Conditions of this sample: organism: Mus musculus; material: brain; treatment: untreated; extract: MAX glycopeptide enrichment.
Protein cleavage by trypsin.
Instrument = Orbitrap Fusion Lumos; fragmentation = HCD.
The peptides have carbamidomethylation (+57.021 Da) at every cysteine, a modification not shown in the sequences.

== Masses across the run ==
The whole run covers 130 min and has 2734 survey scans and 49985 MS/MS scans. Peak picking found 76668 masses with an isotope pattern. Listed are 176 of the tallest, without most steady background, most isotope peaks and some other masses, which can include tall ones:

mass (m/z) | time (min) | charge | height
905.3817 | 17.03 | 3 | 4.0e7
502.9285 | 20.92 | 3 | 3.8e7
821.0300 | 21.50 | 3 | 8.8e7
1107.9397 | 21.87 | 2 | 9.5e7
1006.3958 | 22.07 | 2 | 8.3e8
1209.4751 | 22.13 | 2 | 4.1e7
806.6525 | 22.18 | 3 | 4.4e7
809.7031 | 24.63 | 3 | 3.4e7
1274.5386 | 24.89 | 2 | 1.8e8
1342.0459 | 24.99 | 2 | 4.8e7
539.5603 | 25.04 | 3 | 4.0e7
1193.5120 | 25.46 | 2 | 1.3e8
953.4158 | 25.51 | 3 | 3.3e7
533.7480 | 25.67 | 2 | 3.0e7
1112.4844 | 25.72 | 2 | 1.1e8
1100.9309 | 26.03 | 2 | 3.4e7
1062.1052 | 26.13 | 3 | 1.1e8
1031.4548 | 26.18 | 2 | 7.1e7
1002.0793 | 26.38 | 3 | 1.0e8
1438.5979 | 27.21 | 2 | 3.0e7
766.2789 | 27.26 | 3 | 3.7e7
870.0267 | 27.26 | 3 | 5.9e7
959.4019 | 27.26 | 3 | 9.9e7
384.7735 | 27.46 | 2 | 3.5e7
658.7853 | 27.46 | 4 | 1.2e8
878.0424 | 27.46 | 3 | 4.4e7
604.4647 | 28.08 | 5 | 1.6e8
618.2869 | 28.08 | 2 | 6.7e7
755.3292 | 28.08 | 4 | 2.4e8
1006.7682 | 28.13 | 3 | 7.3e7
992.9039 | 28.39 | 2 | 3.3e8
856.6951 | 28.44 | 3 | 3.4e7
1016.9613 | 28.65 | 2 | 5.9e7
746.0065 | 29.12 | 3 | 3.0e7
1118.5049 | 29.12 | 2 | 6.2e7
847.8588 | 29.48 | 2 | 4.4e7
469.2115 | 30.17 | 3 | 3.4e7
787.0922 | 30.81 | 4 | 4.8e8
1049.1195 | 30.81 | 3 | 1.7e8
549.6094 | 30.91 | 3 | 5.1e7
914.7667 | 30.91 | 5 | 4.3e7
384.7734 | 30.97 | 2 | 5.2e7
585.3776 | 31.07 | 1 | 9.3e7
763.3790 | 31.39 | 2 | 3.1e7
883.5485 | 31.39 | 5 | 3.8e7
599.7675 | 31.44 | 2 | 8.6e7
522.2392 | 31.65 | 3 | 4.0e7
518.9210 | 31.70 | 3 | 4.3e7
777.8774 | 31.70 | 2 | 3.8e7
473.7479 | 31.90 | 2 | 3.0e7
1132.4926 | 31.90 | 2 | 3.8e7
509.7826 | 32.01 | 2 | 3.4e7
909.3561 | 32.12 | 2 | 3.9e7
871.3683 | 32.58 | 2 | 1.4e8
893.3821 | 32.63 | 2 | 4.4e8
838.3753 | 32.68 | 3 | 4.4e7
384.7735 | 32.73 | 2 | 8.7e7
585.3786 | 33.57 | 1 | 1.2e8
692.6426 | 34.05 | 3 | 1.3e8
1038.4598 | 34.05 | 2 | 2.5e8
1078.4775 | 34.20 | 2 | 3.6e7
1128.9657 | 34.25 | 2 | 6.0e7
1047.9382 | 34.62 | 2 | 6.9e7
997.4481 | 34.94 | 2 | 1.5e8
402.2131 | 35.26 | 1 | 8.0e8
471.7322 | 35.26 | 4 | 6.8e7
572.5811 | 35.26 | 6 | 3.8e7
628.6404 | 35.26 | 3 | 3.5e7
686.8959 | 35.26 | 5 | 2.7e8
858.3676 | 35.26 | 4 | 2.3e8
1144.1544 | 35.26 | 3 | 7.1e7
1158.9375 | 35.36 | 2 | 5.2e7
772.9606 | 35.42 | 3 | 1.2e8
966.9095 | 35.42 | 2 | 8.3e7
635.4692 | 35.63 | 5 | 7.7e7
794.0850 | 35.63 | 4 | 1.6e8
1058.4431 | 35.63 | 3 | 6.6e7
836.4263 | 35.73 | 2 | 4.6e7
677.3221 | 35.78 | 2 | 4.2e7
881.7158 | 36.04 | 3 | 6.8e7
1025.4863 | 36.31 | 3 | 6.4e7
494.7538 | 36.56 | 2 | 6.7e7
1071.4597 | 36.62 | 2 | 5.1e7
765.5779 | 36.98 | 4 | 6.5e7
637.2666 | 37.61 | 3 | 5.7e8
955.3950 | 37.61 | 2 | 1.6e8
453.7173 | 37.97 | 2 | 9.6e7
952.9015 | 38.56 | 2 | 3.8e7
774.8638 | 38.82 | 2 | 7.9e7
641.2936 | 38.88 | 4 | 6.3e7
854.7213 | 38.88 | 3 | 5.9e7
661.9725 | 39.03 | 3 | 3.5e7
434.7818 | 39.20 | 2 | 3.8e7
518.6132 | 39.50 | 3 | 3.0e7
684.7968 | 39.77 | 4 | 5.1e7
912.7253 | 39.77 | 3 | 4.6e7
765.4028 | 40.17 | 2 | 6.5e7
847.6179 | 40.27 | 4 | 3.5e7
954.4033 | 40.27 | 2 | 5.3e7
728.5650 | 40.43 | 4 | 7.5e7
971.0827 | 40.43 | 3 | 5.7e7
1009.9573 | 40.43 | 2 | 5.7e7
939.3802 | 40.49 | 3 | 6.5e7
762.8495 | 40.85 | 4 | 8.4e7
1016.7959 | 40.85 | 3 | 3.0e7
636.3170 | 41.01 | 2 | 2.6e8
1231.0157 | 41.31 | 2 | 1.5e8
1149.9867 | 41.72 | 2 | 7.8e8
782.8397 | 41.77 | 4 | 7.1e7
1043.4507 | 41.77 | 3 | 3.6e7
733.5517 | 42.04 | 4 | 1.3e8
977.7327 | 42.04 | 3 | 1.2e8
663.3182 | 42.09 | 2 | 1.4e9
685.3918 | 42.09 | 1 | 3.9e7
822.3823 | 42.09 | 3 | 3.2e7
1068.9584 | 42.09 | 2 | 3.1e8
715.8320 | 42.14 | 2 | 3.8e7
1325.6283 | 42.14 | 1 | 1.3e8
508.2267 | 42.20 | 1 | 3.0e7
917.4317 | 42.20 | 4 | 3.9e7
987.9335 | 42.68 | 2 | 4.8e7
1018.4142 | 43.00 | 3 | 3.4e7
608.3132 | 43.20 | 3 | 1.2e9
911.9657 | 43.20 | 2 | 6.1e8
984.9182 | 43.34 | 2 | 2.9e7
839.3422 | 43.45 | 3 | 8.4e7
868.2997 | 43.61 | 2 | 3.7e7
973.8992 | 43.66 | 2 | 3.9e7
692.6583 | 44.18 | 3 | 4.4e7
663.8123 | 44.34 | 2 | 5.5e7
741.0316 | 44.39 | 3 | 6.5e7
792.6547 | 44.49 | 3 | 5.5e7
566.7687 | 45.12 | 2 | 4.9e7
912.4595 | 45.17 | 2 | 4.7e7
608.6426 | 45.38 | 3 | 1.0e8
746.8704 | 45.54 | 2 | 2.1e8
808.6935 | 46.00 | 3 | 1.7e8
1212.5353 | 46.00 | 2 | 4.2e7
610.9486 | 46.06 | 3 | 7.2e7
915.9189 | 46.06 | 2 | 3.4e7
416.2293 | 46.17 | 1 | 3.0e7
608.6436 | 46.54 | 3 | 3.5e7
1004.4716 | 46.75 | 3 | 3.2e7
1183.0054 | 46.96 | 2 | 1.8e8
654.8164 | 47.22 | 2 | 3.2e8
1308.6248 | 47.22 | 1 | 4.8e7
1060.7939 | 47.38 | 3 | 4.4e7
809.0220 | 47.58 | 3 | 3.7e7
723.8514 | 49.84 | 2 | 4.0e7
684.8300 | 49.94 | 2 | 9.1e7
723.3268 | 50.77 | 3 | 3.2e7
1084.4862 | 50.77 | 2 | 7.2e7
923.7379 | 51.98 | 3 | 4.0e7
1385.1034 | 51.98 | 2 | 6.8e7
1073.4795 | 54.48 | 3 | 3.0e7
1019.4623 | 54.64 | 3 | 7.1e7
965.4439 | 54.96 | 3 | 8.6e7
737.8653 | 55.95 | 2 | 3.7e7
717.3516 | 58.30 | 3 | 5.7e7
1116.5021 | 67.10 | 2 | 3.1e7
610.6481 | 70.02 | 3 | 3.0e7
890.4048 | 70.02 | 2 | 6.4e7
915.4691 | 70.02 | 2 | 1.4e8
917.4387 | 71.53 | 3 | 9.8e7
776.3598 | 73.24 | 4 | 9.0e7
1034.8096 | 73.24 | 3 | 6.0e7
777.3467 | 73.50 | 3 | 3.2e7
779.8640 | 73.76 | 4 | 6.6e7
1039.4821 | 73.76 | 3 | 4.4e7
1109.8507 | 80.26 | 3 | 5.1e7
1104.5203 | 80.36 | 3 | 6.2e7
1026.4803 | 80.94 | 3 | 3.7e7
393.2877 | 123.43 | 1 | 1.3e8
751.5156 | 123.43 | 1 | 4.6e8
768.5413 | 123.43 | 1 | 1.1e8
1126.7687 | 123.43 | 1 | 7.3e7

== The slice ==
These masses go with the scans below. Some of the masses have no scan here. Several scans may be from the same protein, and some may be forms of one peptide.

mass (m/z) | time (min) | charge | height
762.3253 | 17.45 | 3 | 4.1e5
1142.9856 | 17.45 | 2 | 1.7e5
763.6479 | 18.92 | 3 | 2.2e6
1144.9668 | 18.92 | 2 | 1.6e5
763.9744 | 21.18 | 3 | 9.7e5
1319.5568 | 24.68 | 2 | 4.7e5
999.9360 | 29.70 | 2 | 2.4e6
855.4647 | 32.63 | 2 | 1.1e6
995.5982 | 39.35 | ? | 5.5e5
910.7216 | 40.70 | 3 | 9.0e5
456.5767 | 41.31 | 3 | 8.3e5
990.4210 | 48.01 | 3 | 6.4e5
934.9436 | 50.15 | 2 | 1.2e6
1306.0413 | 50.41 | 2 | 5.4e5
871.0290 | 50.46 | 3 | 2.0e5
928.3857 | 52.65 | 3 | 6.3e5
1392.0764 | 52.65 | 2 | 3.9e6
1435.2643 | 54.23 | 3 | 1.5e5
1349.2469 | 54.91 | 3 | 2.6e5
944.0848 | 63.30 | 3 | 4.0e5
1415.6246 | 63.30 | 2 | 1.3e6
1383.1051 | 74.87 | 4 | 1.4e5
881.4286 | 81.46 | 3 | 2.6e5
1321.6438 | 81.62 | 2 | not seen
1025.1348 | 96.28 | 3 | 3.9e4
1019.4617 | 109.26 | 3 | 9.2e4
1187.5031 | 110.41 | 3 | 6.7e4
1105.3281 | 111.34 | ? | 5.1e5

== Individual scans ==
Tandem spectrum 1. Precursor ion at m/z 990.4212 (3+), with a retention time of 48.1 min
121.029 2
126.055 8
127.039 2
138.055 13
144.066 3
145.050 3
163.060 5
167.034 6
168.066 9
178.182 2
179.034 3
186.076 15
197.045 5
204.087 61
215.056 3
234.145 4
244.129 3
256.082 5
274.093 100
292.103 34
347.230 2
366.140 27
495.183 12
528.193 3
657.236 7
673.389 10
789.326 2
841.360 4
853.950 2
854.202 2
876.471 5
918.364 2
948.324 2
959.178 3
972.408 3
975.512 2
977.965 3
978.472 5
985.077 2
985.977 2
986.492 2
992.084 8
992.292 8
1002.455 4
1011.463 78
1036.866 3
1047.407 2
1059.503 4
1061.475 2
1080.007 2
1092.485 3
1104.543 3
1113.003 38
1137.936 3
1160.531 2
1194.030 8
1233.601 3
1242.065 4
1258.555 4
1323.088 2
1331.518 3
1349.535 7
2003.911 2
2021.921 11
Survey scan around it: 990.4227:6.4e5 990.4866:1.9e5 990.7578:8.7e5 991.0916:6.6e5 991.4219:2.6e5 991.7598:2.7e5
Sequences that fit: none found

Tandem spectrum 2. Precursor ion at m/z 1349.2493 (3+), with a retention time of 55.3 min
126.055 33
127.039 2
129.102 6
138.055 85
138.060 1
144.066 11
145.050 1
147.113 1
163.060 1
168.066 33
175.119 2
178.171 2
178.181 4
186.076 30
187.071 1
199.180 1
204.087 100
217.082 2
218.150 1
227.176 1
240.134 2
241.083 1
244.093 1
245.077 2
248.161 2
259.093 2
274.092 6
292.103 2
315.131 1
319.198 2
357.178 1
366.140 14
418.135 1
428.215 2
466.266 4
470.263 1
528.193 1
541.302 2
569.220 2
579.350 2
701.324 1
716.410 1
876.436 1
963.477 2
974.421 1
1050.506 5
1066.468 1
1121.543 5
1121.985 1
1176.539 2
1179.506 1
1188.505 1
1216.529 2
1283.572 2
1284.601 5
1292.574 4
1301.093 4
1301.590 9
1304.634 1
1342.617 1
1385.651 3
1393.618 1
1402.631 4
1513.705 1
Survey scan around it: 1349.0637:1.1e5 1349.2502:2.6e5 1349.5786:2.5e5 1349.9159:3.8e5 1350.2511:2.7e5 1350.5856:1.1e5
Sequences that fit:
- ILDQACGTDNQTYASSCHLFATK with an N-glycan of about 1445 Da, composition not settled 90%
Fragment matches:
- 129.102: y1-H2O
- 138.055: ox HexNAc fragment
- 144.066: ox HexNAc fragment
- 147.113: y1
- 168.066: ox HexNAc-2H2O
- 186.076: ox HexNAc-H2O
- 199.180: a2
- 204.087: ox HexNAc
- 217.082: internal TD
- 227.176: b2
- 244.093: internal DQ
- 248.161: y2
- 315.131: internal DQA
- 319.198: y3
- 357.178: internal LDQ
- 366.140: ox HexHexNAc
- 428.215: internal LDQA
- 466.266: y4
- 470.263: b4
- 528.193: ox Hex2HexNAc
- 541.302: b5
- 579.350: y5
- 701.324: b6
- 716.410: y6
- 876.436: y7
- 963.477: y8
- 974.421: b9
- 1050.506: y9
- 1066.468: y19(2+)
- 1121.543: y10
- 1121.985: y20-NH3(2+)
- 1179.506: y21-NH3(2+)
- 1216.529: b11
- 1284.601: y11
- 1301.093: Y0(2+)
- 1301.590: Y0(2+)+i
- 1385.651: y12
- 1402.631: Y1(2+)
- 1513.705: y13

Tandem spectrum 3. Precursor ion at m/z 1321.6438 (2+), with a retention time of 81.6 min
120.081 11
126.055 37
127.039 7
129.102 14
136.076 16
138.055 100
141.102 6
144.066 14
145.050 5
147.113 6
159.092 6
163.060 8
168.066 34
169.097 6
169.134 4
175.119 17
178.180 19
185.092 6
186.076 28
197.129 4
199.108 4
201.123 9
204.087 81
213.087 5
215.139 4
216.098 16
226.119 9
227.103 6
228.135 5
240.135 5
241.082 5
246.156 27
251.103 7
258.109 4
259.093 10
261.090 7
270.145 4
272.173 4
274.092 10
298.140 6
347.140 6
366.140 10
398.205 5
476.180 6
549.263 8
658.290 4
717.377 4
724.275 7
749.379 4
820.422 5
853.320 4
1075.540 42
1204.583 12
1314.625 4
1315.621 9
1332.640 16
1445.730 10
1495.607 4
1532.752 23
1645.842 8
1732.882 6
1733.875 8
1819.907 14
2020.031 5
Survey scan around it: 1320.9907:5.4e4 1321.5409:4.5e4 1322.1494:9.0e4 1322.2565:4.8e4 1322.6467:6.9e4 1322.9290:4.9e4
Sequences that fit:
- SQMEFSISSLSIQEPSAATVTSDAR 99%
Fragment matches:
- 120.081: F immonium
- 175.119: y1
- 216.098: b2
- 246.156: y2
- 347.140: b3
- 476.180: b4
- 549.263: y5
- 749.379: y7
- 820.422: y8
- 1075.540: y11
- 1204.583: y12
- 1314.625: y13-H2O
- 1315.621: y13-NH3
- 1332.640: y13
- 1445.730: y14
- 1532.752: y15
- 1645.842: y16
- 1732.882: y17
- 1733.875: y17+i
- 1819.907: y18
- 2020.031: y20

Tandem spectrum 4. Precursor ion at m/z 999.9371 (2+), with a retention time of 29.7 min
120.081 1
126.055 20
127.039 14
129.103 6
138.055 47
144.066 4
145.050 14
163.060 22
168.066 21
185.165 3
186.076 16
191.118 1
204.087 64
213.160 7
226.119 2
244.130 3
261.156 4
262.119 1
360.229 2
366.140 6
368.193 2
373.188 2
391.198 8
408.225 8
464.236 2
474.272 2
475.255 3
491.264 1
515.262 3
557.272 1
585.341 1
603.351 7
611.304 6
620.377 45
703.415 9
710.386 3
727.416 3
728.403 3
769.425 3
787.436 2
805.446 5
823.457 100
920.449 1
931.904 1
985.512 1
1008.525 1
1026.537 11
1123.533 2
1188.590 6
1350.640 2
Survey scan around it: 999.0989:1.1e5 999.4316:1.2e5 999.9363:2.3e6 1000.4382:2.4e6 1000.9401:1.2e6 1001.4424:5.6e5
Sequences that fit: no reliable match

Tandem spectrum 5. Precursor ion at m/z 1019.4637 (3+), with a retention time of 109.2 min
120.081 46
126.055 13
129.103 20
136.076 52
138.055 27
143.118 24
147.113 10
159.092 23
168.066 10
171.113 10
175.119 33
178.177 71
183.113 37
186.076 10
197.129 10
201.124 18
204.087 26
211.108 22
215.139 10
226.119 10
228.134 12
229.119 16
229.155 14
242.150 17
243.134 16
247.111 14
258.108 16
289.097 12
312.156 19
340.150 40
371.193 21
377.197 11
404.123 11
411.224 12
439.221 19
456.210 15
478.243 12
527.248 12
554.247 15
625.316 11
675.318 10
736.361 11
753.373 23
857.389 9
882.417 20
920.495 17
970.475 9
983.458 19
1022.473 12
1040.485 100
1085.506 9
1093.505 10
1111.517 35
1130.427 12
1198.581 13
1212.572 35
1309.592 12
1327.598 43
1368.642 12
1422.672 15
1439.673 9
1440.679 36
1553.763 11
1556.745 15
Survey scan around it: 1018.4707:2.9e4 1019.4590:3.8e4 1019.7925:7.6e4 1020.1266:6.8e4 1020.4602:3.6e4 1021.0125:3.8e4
Sequences that fit:
- [Gln->pyro-Glu]-QVEVDCQQCMLEILDTAGTEQFTAMR 99%
Fragment matches:
- 120.081: F immonium
- 175.119: y1
- 183.113: a2
- 201.124: internal VE-CO
- 211.108: b2
- 215.139: internal LE-CO
- 229.119: internal VE
- 243.134: internal LE
- 258.108: internal EQ
- 289.097: internal CQ
- 312.156: a3
- 340.150: b3
- 377.197: y3
- 404.123: internal DCQ
- 411.224: a4
- 439.221: b4
- 478.243: y4
- 554.247: b5
- 625.316: y5
- 753.373: y6
- 882.417: y7
- 983.458: y8
- 1022.473: y9-H2O
- 1040.485: y9
- 1093.505: y10-H2O
- 1111.517: y10
- 1130.427: b9
- 1212.572: y11
- 1327.598: y12
- 1422.672: y13-H2O
- 1440.679: y13
- 1553.763: y14

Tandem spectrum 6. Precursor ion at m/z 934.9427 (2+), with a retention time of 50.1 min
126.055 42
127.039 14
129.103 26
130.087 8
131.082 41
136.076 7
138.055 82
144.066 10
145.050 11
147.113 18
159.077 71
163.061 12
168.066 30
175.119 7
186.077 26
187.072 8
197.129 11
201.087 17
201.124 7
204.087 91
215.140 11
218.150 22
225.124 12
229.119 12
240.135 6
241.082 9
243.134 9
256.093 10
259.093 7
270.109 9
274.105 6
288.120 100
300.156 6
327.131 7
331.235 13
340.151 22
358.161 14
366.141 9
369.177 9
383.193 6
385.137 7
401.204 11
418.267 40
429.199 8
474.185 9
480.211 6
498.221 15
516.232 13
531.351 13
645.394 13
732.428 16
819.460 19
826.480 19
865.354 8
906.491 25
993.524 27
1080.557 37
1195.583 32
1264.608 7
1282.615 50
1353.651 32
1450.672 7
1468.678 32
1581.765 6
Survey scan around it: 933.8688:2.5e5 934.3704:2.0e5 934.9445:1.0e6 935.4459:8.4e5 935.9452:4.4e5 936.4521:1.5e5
Sequences that fit:
- SAELDASDSSSSSNLSLAK 99%
Fragment matches:
- 129.103: y1-H2O
- 130.087: y1-NH3
- 131.082: a2
- 147.113: y1
- 159.077: b2
- 187.072: internal DA
- 201.087: internal AE
- 201.124: y2-NH3
- 215.140: internal EL-CO
- 218.150: y2
- 225.124: internal EL-H2O
- 229.119: internal LD
- 243.134: internal EL
- 256.093: internal DAS-H2O
- 270.109: b3-H2O
- 274.105: internal DAS
- 288.120: b3
- 300.156: internal LDA
- 331.235: y3
- 340.151: internal ELD-H2O
- 358.161: internal ELD
- 383.193: b4-H2O
- 401.204: b4
- 418.267: y4
- 429.199: internal AELD
- 498.221: b5-H2O
- 516.232: b5
- 531.351: y5
- 645.394: y6
- 732.428: y7
- 819.460: y8
- 906.491: y9
- 993.524: y10
- 1080.557: y11
- 1195.583: y12
- 1264.608: y13-H2O
- 1282.615: y13
- 1353.651: y14
- 1450.672: y15-H2O
- 1468.678: y15
- 1581.765: y16

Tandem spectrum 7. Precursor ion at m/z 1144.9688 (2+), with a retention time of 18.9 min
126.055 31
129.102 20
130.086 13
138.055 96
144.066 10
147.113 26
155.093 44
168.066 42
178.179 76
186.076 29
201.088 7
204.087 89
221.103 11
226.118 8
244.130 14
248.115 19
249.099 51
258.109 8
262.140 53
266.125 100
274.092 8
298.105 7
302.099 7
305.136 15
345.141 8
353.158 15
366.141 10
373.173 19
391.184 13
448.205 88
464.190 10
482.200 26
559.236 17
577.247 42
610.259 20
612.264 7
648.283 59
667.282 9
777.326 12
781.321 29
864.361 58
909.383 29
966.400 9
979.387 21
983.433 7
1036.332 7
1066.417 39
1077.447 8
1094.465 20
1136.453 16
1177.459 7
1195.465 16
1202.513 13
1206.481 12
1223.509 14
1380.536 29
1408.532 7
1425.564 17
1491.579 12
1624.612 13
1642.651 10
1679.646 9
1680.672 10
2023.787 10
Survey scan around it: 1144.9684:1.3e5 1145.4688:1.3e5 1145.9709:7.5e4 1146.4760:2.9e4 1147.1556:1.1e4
Sequences that fit:
- HQSEQGNQGQESDSEAEGEDK 99%
Fragment matches:
- 129.102: y1-H2O
- 130.086: y1-NH3
- 147.113: y1
- 201.088: internal EA
- 244.130: y2-H2O
- 248.115: b2-H2O
- 249.099: b2-NH3
- 258.109: internal EQ
- 262.140: y2
- 266.125: b2
- 302.099: internal GED
- 345.141: internal QSE
- 353.158: b3
- 373.173: y3-H2O
- 391.184: y3
- 448.205: y4
- 464.190: b4-H2O
- 482.200: b4
- 559.236: y5-H2O
- 577.247: y5
- 610.259: b5
- 648.283: y6
- 667.282: b6
- 777.326: y7
- 781.321: b7
- 864.361: y8
- 909.383: b8
- 966.400: b9
- 979.387: y9
- 1066.417: y10
- 1077.447: b10-NH3
- 1094.465: b10
- 1136.453: parent-NH3(2+)
- 1177.459: y11-H2O
- 1195.465: y11
- 1206.481: b11-NH3
- 1223.509: b11
- 1380.536: y13
- 1408.532: b13-NH3
- 1425.564: b13
- 1491.579: y14-NH3
- 1624.612: b15-NH3
- 2023.787: y19

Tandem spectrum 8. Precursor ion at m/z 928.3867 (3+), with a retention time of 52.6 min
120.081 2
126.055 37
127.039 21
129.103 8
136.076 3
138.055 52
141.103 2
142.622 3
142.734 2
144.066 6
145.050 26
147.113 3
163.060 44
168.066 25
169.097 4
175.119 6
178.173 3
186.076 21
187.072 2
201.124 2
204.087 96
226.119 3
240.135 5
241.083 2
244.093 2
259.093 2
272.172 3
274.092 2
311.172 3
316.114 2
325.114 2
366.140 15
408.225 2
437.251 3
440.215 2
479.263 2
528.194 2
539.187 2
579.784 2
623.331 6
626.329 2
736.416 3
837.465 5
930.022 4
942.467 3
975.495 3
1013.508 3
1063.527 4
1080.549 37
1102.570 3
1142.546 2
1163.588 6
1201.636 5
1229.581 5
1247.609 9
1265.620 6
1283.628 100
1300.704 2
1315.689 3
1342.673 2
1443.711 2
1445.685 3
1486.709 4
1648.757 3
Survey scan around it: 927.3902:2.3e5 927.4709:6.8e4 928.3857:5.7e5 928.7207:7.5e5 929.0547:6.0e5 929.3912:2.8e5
Sequences that fit:
- N[Glycan:HexNAc2Hex8]ETIWYVR 90%
Fragment matches:
- 136.076: Y immonium
- 138.055: ox HexNAc fragment
- 144.066: ox HexNAc fragment
- 168.066: ox HexNAc-2H2O
- 175.119: y1
- 186.076: ox HexNAc-H2O
- 204.087: ox HexNAc
- 244.093: b2
- 366.140: ox HexHexNAc
- 437.251: y3
- 440.215: b4-H2O
- 528.194: ox Hex2HexNAc
- 623.331: y4
- 736.416: y5
- 837.465: y6
- 1080.549: Y0
- 1283.628: Y1
- 1486.709: Y2
- 1648.757: Y3

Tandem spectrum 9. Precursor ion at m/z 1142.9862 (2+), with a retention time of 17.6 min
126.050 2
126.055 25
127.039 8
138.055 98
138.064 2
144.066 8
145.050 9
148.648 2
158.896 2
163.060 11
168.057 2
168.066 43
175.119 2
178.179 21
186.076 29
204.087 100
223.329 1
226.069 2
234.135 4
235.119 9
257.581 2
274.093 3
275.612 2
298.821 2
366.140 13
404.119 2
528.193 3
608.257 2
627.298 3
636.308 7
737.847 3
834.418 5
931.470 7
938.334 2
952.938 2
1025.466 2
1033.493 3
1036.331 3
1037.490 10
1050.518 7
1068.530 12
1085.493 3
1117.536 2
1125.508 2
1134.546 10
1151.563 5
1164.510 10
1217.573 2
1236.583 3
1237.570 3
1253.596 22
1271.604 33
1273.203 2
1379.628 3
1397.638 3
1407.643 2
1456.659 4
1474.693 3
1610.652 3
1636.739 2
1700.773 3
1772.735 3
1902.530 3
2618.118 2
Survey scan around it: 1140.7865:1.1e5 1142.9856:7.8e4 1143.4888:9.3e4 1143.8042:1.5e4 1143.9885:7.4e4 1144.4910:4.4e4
Sequences that fit:
- HPNCVNVTK with an N-glycan of about 1216 Da, composition not settled 90%
Fragment matches:
- 138.055: ox HexNAc fragment
- 144.066: ox HexNAc fragment
- 168.066: ox HexNAc-2H2O
- 186.076: ox HexNAc-H2O
- 204.087: ox HexNAc
- 235.119: b2
- 366.140: ox HexHexNAc
- 528.193: ox Hex2HexNAc
- 608.257: b5
- 636.308: Y1(2+)
- 737.847: Y2(2+)
- 834.418: y7
- 931.470: y8
- 1068.530: Y0
- 1271.604: Y1
- 1474.693: Y2
- 1636.739: Y3

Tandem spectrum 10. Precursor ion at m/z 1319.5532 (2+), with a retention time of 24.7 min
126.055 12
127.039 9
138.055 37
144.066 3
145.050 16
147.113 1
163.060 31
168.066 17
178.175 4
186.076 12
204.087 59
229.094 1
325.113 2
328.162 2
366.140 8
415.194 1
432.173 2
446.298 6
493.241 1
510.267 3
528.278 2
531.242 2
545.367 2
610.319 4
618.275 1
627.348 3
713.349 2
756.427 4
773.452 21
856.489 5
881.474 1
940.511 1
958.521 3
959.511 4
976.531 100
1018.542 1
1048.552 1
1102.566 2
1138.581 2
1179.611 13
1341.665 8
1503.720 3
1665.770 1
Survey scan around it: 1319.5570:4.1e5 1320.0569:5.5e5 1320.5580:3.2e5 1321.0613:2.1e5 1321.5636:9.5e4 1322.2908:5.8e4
Sequences that fit:
- NN[Glycan:HexNAc2Hex9]VSLVK 90%
Fragment matches:
- 138.055: ox HexNAc fragment
- 144.066: ox HexNAc fragment
- 147.113: y1
- 168.066: ox HexNAc-2H2O
- 186.076: ox HexNAc-H2O
- 204.087: ox HexNAc
- 229.094: b2
- 328.162: b3
- 366.140: ox HexHexNAc
- 415.194: b4
- 446.298: y4
- 510.267: b5-H2O
- 528.278: b5
- 545.367: y5
- 610.319: b6-NH3
- 627.348: b6
- 773.452: Y0
- 976.531: Y1
- 1179.611: Y2
- 1341.665: Y3
- 1503.720: Y4
- 1665.770: Y5

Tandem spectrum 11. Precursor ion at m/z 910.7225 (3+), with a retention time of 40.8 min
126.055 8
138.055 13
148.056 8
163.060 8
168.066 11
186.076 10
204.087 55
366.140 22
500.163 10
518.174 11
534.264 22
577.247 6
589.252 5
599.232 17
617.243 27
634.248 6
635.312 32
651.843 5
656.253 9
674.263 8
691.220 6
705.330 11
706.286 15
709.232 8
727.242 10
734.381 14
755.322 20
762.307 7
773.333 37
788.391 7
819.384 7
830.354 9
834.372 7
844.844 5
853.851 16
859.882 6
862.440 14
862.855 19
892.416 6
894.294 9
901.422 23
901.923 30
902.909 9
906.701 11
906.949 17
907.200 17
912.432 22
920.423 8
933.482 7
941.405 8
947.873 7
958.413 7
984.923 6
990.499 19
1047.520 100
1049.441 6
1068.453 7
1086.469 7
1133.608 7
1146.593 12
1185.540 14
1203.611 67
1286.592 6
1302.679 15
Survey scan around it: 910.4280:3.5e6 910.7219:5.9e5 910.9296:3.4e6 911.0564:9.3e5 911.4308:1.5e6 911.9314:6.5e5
Sequences that fit:
- [Gln->pyro-Glu]-QSSYGQQSYNNQGQQNTESSGGQGGR 90%
Fragment matches:
- 634.248: b6
- 705.330: y8
- 762.307: b7
- 834.372: y9
- 859.882: y17(2+)
- 941.405: y18(2+)
- 984.923: y19(2+)
Apparently also in the isolation window: EDGSEVGVGGAQVTGSNTR (2+, m/z 910.43): b5 518.174, y5 534.264, b6 617.243, y6 635.312, b7 674.263, y7 734.381, b8 773.333, b9 830.354, y8 862.440, y9 933.482, b11 958.413, y10 990.499, y11 1047.520, b12 1086.469, y12 1146.593, b13 1185.540, y13 1203.611, b14 1286.592, y14 1302.679

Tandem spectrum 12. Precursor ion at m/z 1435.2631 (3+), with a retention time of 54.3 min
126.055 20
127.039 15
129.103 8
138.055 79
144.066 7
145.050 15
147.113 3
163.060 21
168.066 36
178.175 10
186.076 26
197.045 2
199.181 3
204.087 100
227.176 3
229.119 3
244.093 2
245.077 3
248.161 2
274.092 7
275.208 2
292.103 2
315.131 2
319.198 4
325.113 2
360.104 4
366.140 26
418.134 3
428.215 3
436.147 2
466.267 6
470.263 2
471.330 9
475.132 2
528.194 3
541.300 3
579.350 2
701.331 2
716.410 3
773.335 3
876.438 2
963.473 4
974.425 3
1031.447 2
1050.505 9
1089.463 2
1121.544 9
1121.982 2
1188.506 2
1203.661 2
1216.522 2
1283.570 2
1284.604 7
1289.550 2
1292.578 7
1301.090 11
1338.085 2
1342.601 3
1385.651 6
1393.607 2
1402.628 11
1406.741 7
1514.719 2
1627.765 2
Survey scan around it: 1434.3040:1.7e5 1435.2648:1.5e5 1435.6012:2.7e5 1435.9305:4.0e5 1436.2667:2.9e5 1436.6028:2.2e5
Sequences that fit:
- ILDQACGTDNQTYASSCHLFATK with an N-glycan of about 1703 Da, composition not settled 90%
Fragment matches:
- 129.103: y1-H2O
- 138.055: ox HexNAc fragment
- 144.066: ox HexNAc fragment
- 147.113: y1
- 168.066: ox HexNAc-2H2O
- 186.076: ox HexNAc-H2O
- 199.181: a2
- 204.087: ox HexNAc
- 227.176: b2
- 229.119: internal LD
- 244.093: internal DQ
- 248.161: y2
- 315.131: internal DQA
- 319.198: y3
- 366.140: ox HexHexNAc
- 428.215: internal LDQA
- 466.267: y4
- 470.263: b4
- 528.194: ox Hex2HexNAc
- 541.300: b5
- 579.350: y5
- 701.331: b6
- 716.410: y6
- 876.438: y7
- 963.473: y8
- 974.425: b9
- 1050.505: y9
- 1121.544: y10
- 1121.982: y20-NH3(2+)
- 1216.522: b11
- 1284.604: y11
- 1301.090: Y0(2+)
- 1385.651: y12
- 1402.628: Y1(2+)
- 1627.765: y14

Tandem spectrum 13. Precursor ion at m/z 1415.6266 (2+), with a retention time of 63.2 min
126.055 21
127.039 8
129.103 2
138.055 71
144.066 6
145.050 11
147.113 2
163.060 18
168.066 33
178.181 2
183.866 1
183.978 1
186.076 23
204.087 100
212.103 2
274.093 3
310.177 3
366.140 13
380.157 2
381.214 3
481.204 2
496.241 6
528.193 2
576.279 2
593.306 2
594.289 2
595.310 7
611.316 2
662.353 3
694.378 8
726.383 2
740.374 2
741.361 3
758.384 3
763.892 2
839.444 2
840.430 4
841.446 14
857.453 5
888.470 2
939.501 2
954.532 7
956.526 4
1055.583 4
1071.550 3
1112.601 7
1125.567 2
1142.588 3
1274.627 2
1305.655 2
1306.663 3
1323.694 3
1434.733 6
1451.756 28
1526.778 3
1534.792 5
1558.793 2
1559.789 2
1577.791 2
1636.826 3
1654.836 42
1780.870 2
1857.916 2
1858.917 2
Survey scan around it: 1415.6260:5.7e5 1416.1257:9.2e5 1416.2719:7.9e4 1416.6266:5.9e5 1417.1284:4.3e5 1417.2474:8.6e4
Sequences that fit:
- AGPN[Glycan:HexNAc2Hex6]GTLFVVDAYK 90%
Fragment matches:
- 129.103: y1-H2O
- 138.055: ox HexNAc fragment
- 144.066: ox HexNAc fragment
- 147.113: y1
- 168.066: ox HexNAc-2H2O
- 186.076: ox HexNAc-H2O
- 204.087: ox HexNAc
- 212.103: internal PN
- 310.177: y2
- 366.140: ox HexHexNAc
- 380.157: b5-NH3
- 381.214: y3
- 481.204: b6-NH3
- 496.241: y4
- 528.193: ox Hex2HexNAc
- 593.306: b7-H2O
- 594.289: b7-NH3
- 595.310: y5
- 611.316: b7
- 662.353: y12(2+)
- 694.378: y6
- 726.383: Y0(2+)
- 740.374: b8-H2O
- 741.361: b8-NH3
- 758.384: b8
- 839.444: b9-H2O
- 840.430: b9-NH3
- 841.446: y7
- 857.453: b9
- 939.501: b10-NH3
- 954.532: y8
- 956.526: b10
- 1055.583: y9
- 1071.550: b11
- 1112.601: y10
- 1125.567: b12-NH3
- 1142.588: b12
- 1305.655: b13
- 1306.663: y12-NH3
- 1323.694: y12
- 1451.756: Y0
- 1654.836: Y1
- 1857.916: Y2
- 1858.917: Y2+i

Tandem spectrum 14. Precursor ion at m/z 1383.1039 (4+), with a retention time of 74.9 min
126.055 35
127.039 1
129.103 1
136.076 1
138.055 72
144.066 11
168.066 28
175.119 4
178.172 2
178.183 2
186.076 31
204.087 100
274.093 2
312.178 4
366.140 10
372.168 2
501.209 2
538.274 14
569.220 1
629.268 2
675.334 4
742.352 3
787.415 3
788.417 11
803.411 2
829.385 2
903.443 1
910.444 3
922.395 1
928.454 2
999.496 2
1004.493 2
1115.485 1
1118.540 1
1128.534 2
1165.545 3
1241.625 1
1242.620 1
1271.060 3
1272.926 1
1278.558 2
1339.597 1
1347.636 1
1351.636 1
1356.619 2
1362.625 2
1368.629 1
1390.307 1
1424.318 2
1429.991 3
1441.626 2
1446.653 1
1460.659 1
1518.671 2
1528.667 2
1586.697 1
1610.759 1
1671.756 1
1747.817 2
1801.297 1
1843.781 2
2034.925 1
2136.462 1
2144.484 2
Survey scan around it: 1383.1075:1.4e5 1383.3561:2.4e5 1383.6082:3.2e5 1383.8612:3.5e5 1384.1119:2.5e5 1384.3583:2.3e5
Sequences that fit: not identified

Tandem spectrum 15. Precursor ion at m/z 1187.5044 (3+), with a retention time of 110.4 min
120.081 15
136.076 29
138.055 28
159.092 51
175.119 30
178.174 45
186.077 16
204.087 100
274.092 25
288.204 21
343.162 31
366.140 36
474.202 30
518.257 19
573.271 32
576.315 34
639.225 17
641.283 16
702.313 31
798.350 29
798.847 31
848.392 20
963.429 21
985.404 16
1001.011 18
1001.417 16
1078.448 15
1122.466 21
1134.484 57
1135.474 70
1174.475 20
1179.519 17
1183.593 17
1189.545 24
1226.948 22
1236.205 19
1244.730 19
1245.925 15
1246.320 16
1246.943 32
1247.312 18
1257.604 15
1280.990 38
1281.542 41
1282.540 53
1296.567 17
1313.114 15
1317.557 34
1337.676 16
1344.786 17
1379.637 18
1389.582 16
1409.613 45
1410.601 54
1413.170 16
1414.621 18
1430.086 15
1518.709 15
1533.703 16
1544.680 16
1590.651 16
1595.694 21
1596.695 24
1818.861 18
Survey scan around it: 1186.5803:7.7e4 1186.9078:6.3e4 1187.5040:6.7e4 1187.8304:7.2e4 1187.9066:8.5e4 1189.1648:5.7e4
Sequences that fit:
- NVEMVEGNQGQMCINMEWGAFGDNGCLDDIR via the M+1 peak 70%
- NVEMVEGDQGQMCINMEWGAFGDNGCLDDIR 20%
More than one sequence is compatible with the scan.
Fragment matches under the best match:
- 120.081: F immonium
- 159.092: W immonium
- 175.119: y1
- 288.204: y2
- 343.162: b3
- 474.202: b4
- 518.257: y4
- 573.271: b5
- 641.283: y11(2+)
- 702.313: b6
- 798.350: y14(2+)
- 798.847: y14(2+)+i
- 848.392: y7
- 985.404: y17(2+)
- 1134.484: y10
- 1317.557: b12
- 1409.613: y13
- 1595.694: y14
- 1596.695: y14+i

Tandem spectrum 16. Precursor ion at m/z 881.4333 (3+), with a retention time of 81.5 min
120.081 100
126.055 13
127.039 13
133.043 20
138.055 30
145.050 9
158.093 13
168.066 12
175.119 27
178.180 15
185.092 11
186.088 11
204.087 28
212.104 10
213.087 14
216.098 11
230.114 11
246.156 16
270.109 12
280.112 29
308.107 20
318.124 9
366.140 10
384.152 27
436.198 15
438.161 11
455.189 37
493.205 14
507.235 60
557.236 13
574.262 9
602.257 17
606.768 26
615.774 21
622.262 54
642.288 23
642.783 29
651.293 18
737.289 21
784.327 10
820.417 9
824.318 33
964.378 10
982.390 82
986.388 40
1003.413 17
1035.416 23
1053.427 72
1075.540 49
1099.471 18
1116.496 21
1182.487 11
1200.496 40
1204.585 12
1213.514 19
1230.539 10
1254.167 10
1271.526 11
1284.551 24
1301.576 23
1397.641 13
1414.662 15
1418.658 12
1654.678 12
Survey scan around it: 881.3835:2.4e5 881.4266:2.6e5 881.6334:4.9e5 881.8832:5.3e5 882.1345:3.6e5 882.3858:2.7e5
Same neutral mass as scan 3, in a different charge state and at about the same time. Shared peaks include that scan's b2, y1, y2, y8, y11 and y12.
Sequences that fit:
- SQMEFSISSLSIQEPSAATVTSDAR 90%
Fragment matches:
- 120.081: F immonium
- 158.093: y1-NH3
- 175.119: y1
- 216.098: b2
- 246.156: y2
- 820.417: y8
- 1075.540: y11
- 1204.585: y12

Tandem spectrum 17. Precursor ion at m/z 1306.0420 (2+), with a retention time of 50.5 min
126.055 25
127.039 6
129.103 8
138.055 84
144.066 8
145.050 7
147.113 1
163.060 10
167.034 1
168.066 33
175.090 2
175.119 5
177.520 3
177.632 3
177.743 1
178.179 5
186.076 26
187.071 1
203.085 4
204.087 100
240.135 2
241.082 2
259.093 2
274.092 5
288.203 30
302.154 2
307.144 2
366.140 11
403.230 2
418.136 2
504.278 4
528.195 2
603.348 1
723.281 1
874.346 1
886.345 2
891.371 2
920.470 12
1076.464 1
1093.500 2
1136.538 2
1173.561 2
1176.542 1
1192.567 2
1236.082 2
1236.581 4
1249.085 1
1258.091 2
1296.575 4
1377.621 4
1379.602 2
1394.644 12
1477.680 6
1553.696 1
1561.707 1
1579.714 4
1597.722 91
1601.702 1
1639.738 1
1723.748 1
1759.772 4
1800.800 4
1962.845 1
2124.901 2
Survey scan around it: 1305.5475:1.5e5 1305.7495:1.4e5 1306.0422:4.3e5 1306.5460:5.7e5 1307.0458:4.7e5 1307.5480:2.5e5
Sequences that fit:
- MAVCTDNVTDLR plus an N-glycan near 1216 Da; its composition is open 90%
Fragment matches:
- 138.055: ox HexNAc fragment
- 144.066: ox HexNAc fragment
- 168.066: ox HexNAc-2H2O
- 175.090: a2
- 175.119: y1
- 186.076: ox HexNAc-H2O
- 203.085: b2
- 204.087: ox HexNAc
- 288.203: y2
- 302.154: b3
- 366.140: ox HexHexNAc
- 403.230: y3
- 504.278: y4
- 528.195: ox Hex2HexNAc
- 603.348: y5
- 874.346: b8-NH3
- 891.371: b8
- 1076.464: y9-NH3
- 1093.500: y9
- 1192.567: y10
- 1394.644: Y0
- 1597.722: Y1
- 1800.800: Y2
- 1962.845: Y3
- 2124.901: Y4

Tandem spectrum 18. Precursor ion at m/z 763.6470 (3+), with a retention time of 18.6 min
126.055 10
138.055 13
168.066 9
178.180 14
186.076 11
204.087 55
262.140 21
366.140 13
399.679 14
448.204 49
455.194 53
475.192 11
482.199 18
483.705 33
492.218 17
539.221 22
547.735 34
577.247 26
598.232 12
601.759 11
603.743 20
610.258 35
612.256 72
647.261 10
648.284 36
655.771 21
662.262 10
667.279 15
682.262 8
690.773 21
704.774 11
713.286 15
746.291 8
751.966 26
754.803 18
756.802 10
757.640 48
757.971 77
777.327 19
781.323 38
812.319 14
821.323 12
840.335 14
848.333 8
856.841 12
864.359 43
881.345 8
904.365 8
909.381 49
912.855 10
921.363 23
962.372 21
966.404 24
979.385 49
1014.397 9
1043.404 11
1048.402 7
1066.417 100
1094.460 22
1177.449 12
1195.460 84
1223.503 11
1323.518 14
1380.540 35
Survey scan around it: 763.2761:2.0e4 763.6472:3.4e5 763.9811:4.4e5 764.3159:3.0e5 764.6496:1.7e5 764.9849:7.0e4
Same neutral mass as scan 7, in a different charge state and at about the same time. Recurring here: scan 7's y5, y6, y7, y8, y9, y10, y11 and y13.
Sequences that fit:
- HQSEQGNQGQESDSEAEGEDK 99%
Fragment matches:
- 262.140: y2
- 448.204: y4
- 455.194: b8(2+)
- 475.192: b9-NH3(2+)
- 482.199: b4
- 483.705: b9(2+)
- 539.221: b10-NH3(2+)
- 547.735: b10(2+)
- 577.247: y5
- 598.232: y11(2+)
- 603.743: b11-NH3(2+)
- 610.258: b5
- 612.256: b11(2+)
- 647.261: b12-NH3(2+)
- 648.284: y6
- 655.771: b12(2+)
- 662.262: y12(2+)
- 667.279: b6
- 682.262: y13-NH3(2+)
- 690.773: y13(2+)
- 704.774: b13-NH3(2+)
- 713.286: b13(2+)
- 746.291: y14-NH3(2+)
- 754.803: y14(2+)
- 756.802: b14(2+)
- 757.640: parent-H2O(3+)
- 757.971: parent-NH3(3+)
- 777.327: y7
- 781.323: b7
- 812.319: b15-H2O(2+)
- 821.323: b15(2+)
- 840.335: y16(2+)
- 848.333: b16-NH3(2+)
- 856.841: b16(2+)
- 864.359: y8
- 904.365: y17(2+)
- 909.381: b8
- 912.855: b17-NH3(2+)
- 921.363: b17(2+)
- 966.404: b9
- 979.385: y9
- 1014.397: b19(2+)
- 1048.402: y10-H2O
- 1066.417: y10
- 1094.460: b10
- 1177.449: y11-H2O
- 1195.460: y11
- 1223.503: b11
- 1323.518: y12
- 1380.540: y13

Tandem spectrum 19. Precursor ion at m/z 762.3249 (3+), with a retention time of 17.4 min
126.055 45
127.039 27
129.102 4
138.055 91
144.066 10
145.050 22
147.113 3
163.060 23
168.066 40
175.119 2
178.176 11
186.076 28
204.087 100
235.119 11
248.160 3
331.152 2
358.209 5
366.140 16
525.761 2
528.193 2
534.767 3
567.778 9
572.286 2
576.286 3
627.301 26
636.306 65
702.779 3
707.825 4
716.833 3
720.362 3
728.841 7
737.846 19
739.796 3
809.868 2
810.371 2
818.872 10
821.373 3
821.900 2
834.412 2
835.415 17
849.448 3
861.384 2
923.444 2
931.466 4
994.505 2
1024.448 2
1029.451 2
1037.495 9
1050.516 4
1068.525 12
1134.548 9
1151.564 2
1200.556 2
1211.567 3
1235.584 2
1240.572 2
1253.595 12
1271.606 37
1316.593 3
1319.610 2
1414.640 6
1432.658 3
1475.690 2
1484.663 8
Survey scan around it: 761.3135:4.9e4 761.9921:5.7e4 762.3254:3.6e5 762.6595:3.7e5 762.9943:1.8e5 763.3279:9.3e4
Sequences that fit:
- HPNCVNVTK plus an N-glycan near 1216 Da; its composition is open 90%
Fragment matches:
- 129.102: y1-H2O
- 138.055: ox HexNAc fragment
- 144.066: ox HexNAc fragment
- 147.113: y1
- 168.066: ox HexNAc-2H2O
- 186.076: ox HexNAc-H2O
- 204.087: ox HexNAc
- 235.119: b2
- 248.160: y2
- 331.152: b3-H2O
- 366.140: ox HexHexNAc
- 528.193: ox Hex2HexNAc
- 534.767: Y0(2+)
- 636.306: Y1(2+)
- 737.846: Y2(2+)
- 818.872: Y3(2+)
- 821.373: b7
- 834.412: y7
- 931.466: y8
- 1068.525: Y0
- 1271.606: Y1

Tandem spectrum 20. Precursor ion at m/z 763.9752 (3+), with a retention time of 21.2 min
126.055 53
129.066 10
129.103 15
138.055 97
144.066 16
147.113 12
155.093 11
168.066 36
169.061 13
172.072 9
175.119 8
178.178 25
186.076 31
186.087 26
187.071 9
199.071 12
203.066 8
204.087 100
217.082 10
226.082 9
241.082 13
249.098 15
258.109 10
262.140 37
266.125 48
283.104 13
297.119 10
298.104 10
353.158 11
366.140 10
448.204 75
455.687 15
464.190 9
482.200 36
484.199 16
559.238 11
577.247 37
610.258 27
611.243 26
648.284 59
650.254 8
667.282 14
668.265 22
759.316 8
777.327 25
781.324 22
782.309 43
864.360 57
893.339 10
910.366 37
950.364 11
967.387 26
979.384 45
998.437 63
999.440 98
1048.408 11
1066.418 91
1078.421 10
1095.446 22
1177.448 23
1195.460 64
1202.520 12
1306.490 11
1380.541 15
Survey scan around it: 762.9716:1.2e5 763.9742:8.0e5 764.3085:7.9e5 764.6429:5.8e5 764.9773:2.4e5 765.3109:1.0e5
Against scan 7, this peptide measures about 0.98 Da heavier. Recurring here: scan 7's y5, y6, y7, y8, y9, y10, y11 and y13. Shifted by that mass: scan 7's b5 to 611.243, b6 to 668.265, b7 to 782.309, b8 to 910.366, b9 to 967.387.
Sequences that fit:
- HQSEQ[Deamidated]GNQGQESDSEAEGEDK 55%
- HQSEQGN[Deamidated]QGQESDSEAEGEDK 25%
- HQSEQGNQ[Deamidated]GQESDSEAEGEDK 10%
Same sequence; the site is what is uncertain.
Fragment matches under the best match:
- 129.103: y1-H2O
- 147.113: y1
- 172.072: internal GN
- 186.087: internal QG
- 187.071: internal Q[Deamidated]G
- 199.071: internal SE-H2O
- 203.066: internal SD
- 217.082: internal SE
- 249.098: b2-NH3
- 258.109: internal QE
- 262.140: y2
- 266.125: b2
- 297.119: b5-H2O(2+)
- 353.158: b3
- 448.204: y4
- 455.687: b8(2+)
- 464.190: b4-H2O
- 482.200: b4
- 484.199: b9(2+)
- 559.238: y5-H2O
- 577.247: y5
- 611.243: b5
- 648.284: y6
- 650.254: b6-H2O
- 668.265: b6
- 759.316: y7-H2O
- 777.327: y7
- 782.309: b7
- 864.360: y8
- 893.339: b8-NH3
- 910.366: b8
- 950.364: b18(2+)
- 967.387: b9
- 979.384: y9
- 1048.408: y10-H2O
- 1066.418: y10
- 1078.421: b10-NH3
- 1095.446: b10
- 1177.448: y11-H2O
- 1195.460: y11
- 1306.490: y12-NH3
- 1380.541: y13

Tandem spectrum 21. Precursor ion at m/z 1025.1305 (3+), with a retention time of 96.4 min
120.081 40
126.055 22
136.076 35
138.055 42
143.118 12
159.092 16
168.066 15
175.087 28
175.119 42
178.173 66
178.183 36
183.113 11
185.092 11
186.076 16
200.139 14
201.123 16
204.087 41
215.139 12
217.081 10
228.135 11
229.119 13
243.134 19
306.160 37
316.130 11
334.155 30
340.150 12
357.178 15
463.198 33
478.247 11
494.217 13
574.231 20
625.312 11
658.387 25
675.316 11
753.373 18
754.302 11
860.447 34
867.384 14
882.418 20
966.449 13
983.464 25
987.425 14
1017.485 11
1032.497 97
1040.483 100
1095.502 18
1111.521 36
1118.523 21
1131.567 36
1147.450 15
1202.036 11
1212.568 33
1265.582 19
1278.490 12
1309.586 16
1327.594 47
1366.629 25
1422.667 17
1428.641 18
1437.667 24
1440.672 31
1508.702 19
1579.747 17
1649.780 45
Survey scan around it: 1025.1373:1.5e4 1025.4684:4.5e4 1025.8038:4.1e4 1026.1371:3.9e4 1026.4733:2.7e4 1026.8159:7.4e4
Relative to scan 5, this peptide measures about 17.00 Da heavier. Recurring here: scan 5's y6, y7, y8, y9, y10, y11, y12 and y13. Moved by the same mass: that scan's b9 to 1147.450.
Sequences that fit:
- QVEVDCQQCMLEILDTAGTEQFTAMR 99%
Fragment matches:
- 120.081: F immonium
- 175.119: y1
- 200.139: a2
- 228.135: b2
- 306.160: y2
- 340.150: b3-NH3
- 357.178: b3
- 478.247: y4
- 625.312: y5
- 753.373: y6
- 882.418: y7
- 983.464: y8
- 987.425: b8
- 1040.483: y9
- 1111.521: y10
- 1147.450: b9
- 1212.568: y11
- 1278.490: b10
- 1309.586: y22(2+)
- 1327.594: y12
- 1422.667: y13-H2O
- 1440.672: y13

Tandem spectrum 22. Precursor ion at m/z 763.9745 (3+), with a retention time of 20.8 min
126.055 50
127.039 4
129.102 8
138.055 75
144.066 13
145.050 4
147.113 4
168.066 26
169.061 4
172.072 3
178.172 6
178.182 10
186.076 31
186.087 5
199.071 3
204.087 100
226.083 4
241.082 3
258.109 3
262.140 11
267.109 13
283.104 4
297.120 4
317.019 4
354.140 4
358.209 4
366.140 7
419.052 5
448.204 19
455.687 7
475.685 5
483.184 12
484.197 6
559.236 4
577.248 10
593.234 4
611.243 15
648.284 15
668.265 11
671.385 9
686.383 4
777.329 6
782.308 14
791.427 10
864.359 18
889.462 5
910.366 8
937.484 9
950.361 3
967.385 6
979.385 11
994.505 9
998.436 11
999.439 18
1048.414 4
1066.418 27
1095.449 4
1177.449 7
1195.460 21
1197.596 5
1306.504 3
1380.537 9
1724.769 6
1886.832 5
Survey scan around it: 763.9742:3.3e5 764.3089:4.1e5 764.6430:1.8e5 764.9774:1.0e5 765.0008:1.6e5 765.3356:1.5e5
Against scan 7, the neutral mass is about 0.98 Da heavier. Recurring here: scan 7's y5, y6, y7, y8, y9, y10, y11 and y13. Shifted by that mass: that scan's b2 to 267.109, b3 to 354.140, b4 to 483.184, b5 to 611.243, b6 to 668.265.
Sequences that fit:
- HQ[Deamidated]SEQGNQGQESDSEAEGEDK 98%
Fragment matches:
- 129.102: y1-H2O
- 147.113: y1
- 169.061: b3-NH3(2+)
- 258.109: internal AEG
- 262.140: y2
- 267.109: b2
- 297.120: b5-H2O(2+)
- 354.140: b3
- 448.204: y4
- 455.687: b8(2+)
- 475.685: b9-NH3(2+)
- 483.184: b4
- 484.197: b9(2+)
- 559.236: y5-H2O
- 577.248: y5
- 593.234: b5-H2O
- 611.243: b5
- 648.284: y6
- 668.265: b6
- 777.329: y7
- 782.308: b7
- 864.359: y8
- 910.366: b8
- 950.361: b18(2+)
- 967.385: b9
- 979.385: y9
- 1048.414: y10-H2O
- 1066.418: y10
- 1095.449: b10
- 1177.449: y11-H2O
- 1195.460: y11
- 1306.504: y12-NH3
- 1380.537: y13

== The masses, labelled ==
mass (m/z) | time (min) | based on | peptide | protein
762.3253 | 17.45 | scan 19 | HPNCVNVTK, glycosylated (about 1216 Da of glycan, composition uncertain) | Cemip2
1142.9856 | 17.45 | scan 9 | HPNCVNVTK carrying about 1216 Da of N-glycan of unsettled composition | Cemip2
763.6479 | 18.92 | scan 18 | HQSEQGNQGQESDSEAEGEDK | Sparcl1
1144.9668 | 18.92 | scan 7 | HQSEQGNQGQESDSEAEGEDK | Sparcl1
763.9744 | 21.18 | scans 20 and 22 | HQ[Deamidated]SEQGNQGQESDSEAEGEDK | Sparcl1
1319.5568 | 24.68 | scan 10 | NN[Glycan:HexNAc2Hex9]VSLVK | Cemip2
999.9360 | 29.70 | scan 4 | not assigned | -
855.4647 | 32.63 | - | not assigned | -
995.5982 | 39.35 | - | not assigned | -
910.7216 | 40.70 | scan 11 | [Gln->pyro-Glu]-QSSYGQQSYNNQGQQNTESSGGQGGR | Taf15
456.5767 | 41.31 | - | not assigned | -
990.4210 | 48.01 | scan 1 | not assigned | -
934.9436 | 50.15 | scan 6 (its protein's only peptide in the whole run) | SAELDASDSSSSSNLSLAK | Mark3 (rests on one peptide)
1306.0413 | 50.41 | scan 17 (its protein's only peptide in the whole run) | MAVCTDNVTDLR with an N-glycan of about 1216 Da, composition not settled | Elapor1 (rests on one peptide)
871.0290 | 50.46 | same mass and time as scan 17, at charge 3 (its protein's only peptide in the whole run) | MAVCTDNVTDLR carrying about 1216 Da of N-glycan of unsettled composition | Elapor1 (rests on one peptide)
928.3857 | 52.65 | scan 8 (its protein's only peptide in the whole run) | N[Glycan:HexNAc2Hex8]ETIWYVR | Atp6v0e2 (rests on one peptide)
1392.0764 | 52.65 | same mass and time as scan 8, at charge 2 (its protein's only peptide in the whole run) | N[Glycan:HexNAc2Hex8]ETIWYVR | Atp6v0e2 (rests on one peptide)
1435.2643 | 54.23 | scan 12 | ILDQACGTDNQTYASSCHLFATK plus an N-glycan near 1703 Da; its composition is open | Sparcl1
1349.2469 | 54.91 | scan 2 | ILDQACGTDNQTYASSCHLFATK with an N-glycan of about 1445 Da, composition not settled | Sparcl1
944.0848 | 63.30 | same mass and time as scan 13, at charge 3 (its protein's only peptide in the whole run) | AGPN[Glycan:HexNAc2Hex6]GTLFVVDAYK | Apmap (rests on one peptide)
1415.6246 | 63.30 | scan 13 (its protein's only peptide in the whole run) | AGPN[Glycan:HexNAc2Hex6]GTLFVVDAYK | Apmap (rests on one peptide)
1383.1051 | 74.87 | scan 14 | not assigned | -
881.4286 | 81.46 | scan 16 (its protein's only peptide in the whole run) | SQMEFSISSLSIQEPSAATVTSDAR | Uncharacterized protein C1orf198 homolog (Q8C3W1) (rests on one peptide)
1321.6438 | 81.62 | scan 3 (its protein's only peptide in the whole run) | SQMEFSISSLSIQEPSAATVTSDAR | Uncharacterized protein C1orf198 homolog (Q8C3W1) (rests on one peptide)
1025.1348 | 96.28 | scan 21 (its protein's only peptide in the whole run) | QVEVDCQQCMLEILDTAGTEQFTAMR | Rap1a (rests on one peptide)
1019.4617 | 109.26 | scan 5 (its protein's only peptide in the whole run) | [Gln->pyro-Glu]-QVEVDCQQCMLEILDTAGTEQFTAMR | Rap1a (rests on one peptide)
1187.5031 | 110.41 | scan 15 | NVEMVEGNQGQMCINMEWGAFGDNGCLDDIR via the M+1 peak (uncertain) | Hk1, if the peptide is right
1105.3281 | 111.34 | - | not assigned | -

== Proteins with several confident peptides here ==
- Scans 2, 7, 12, 18, 20 and 22: 2 peptides of SPARC-like protein 1 (Sparcl1, P70663). These scans cover residues 259-279 and 453-475 of its 650 residues.
- Scans 9, 10 and 19: 2 peptides of Cell surface hyaluronidase (Cemip2, Q5FWI3). These scans cover residues 913-919 and 975-983 of its 1383 residues.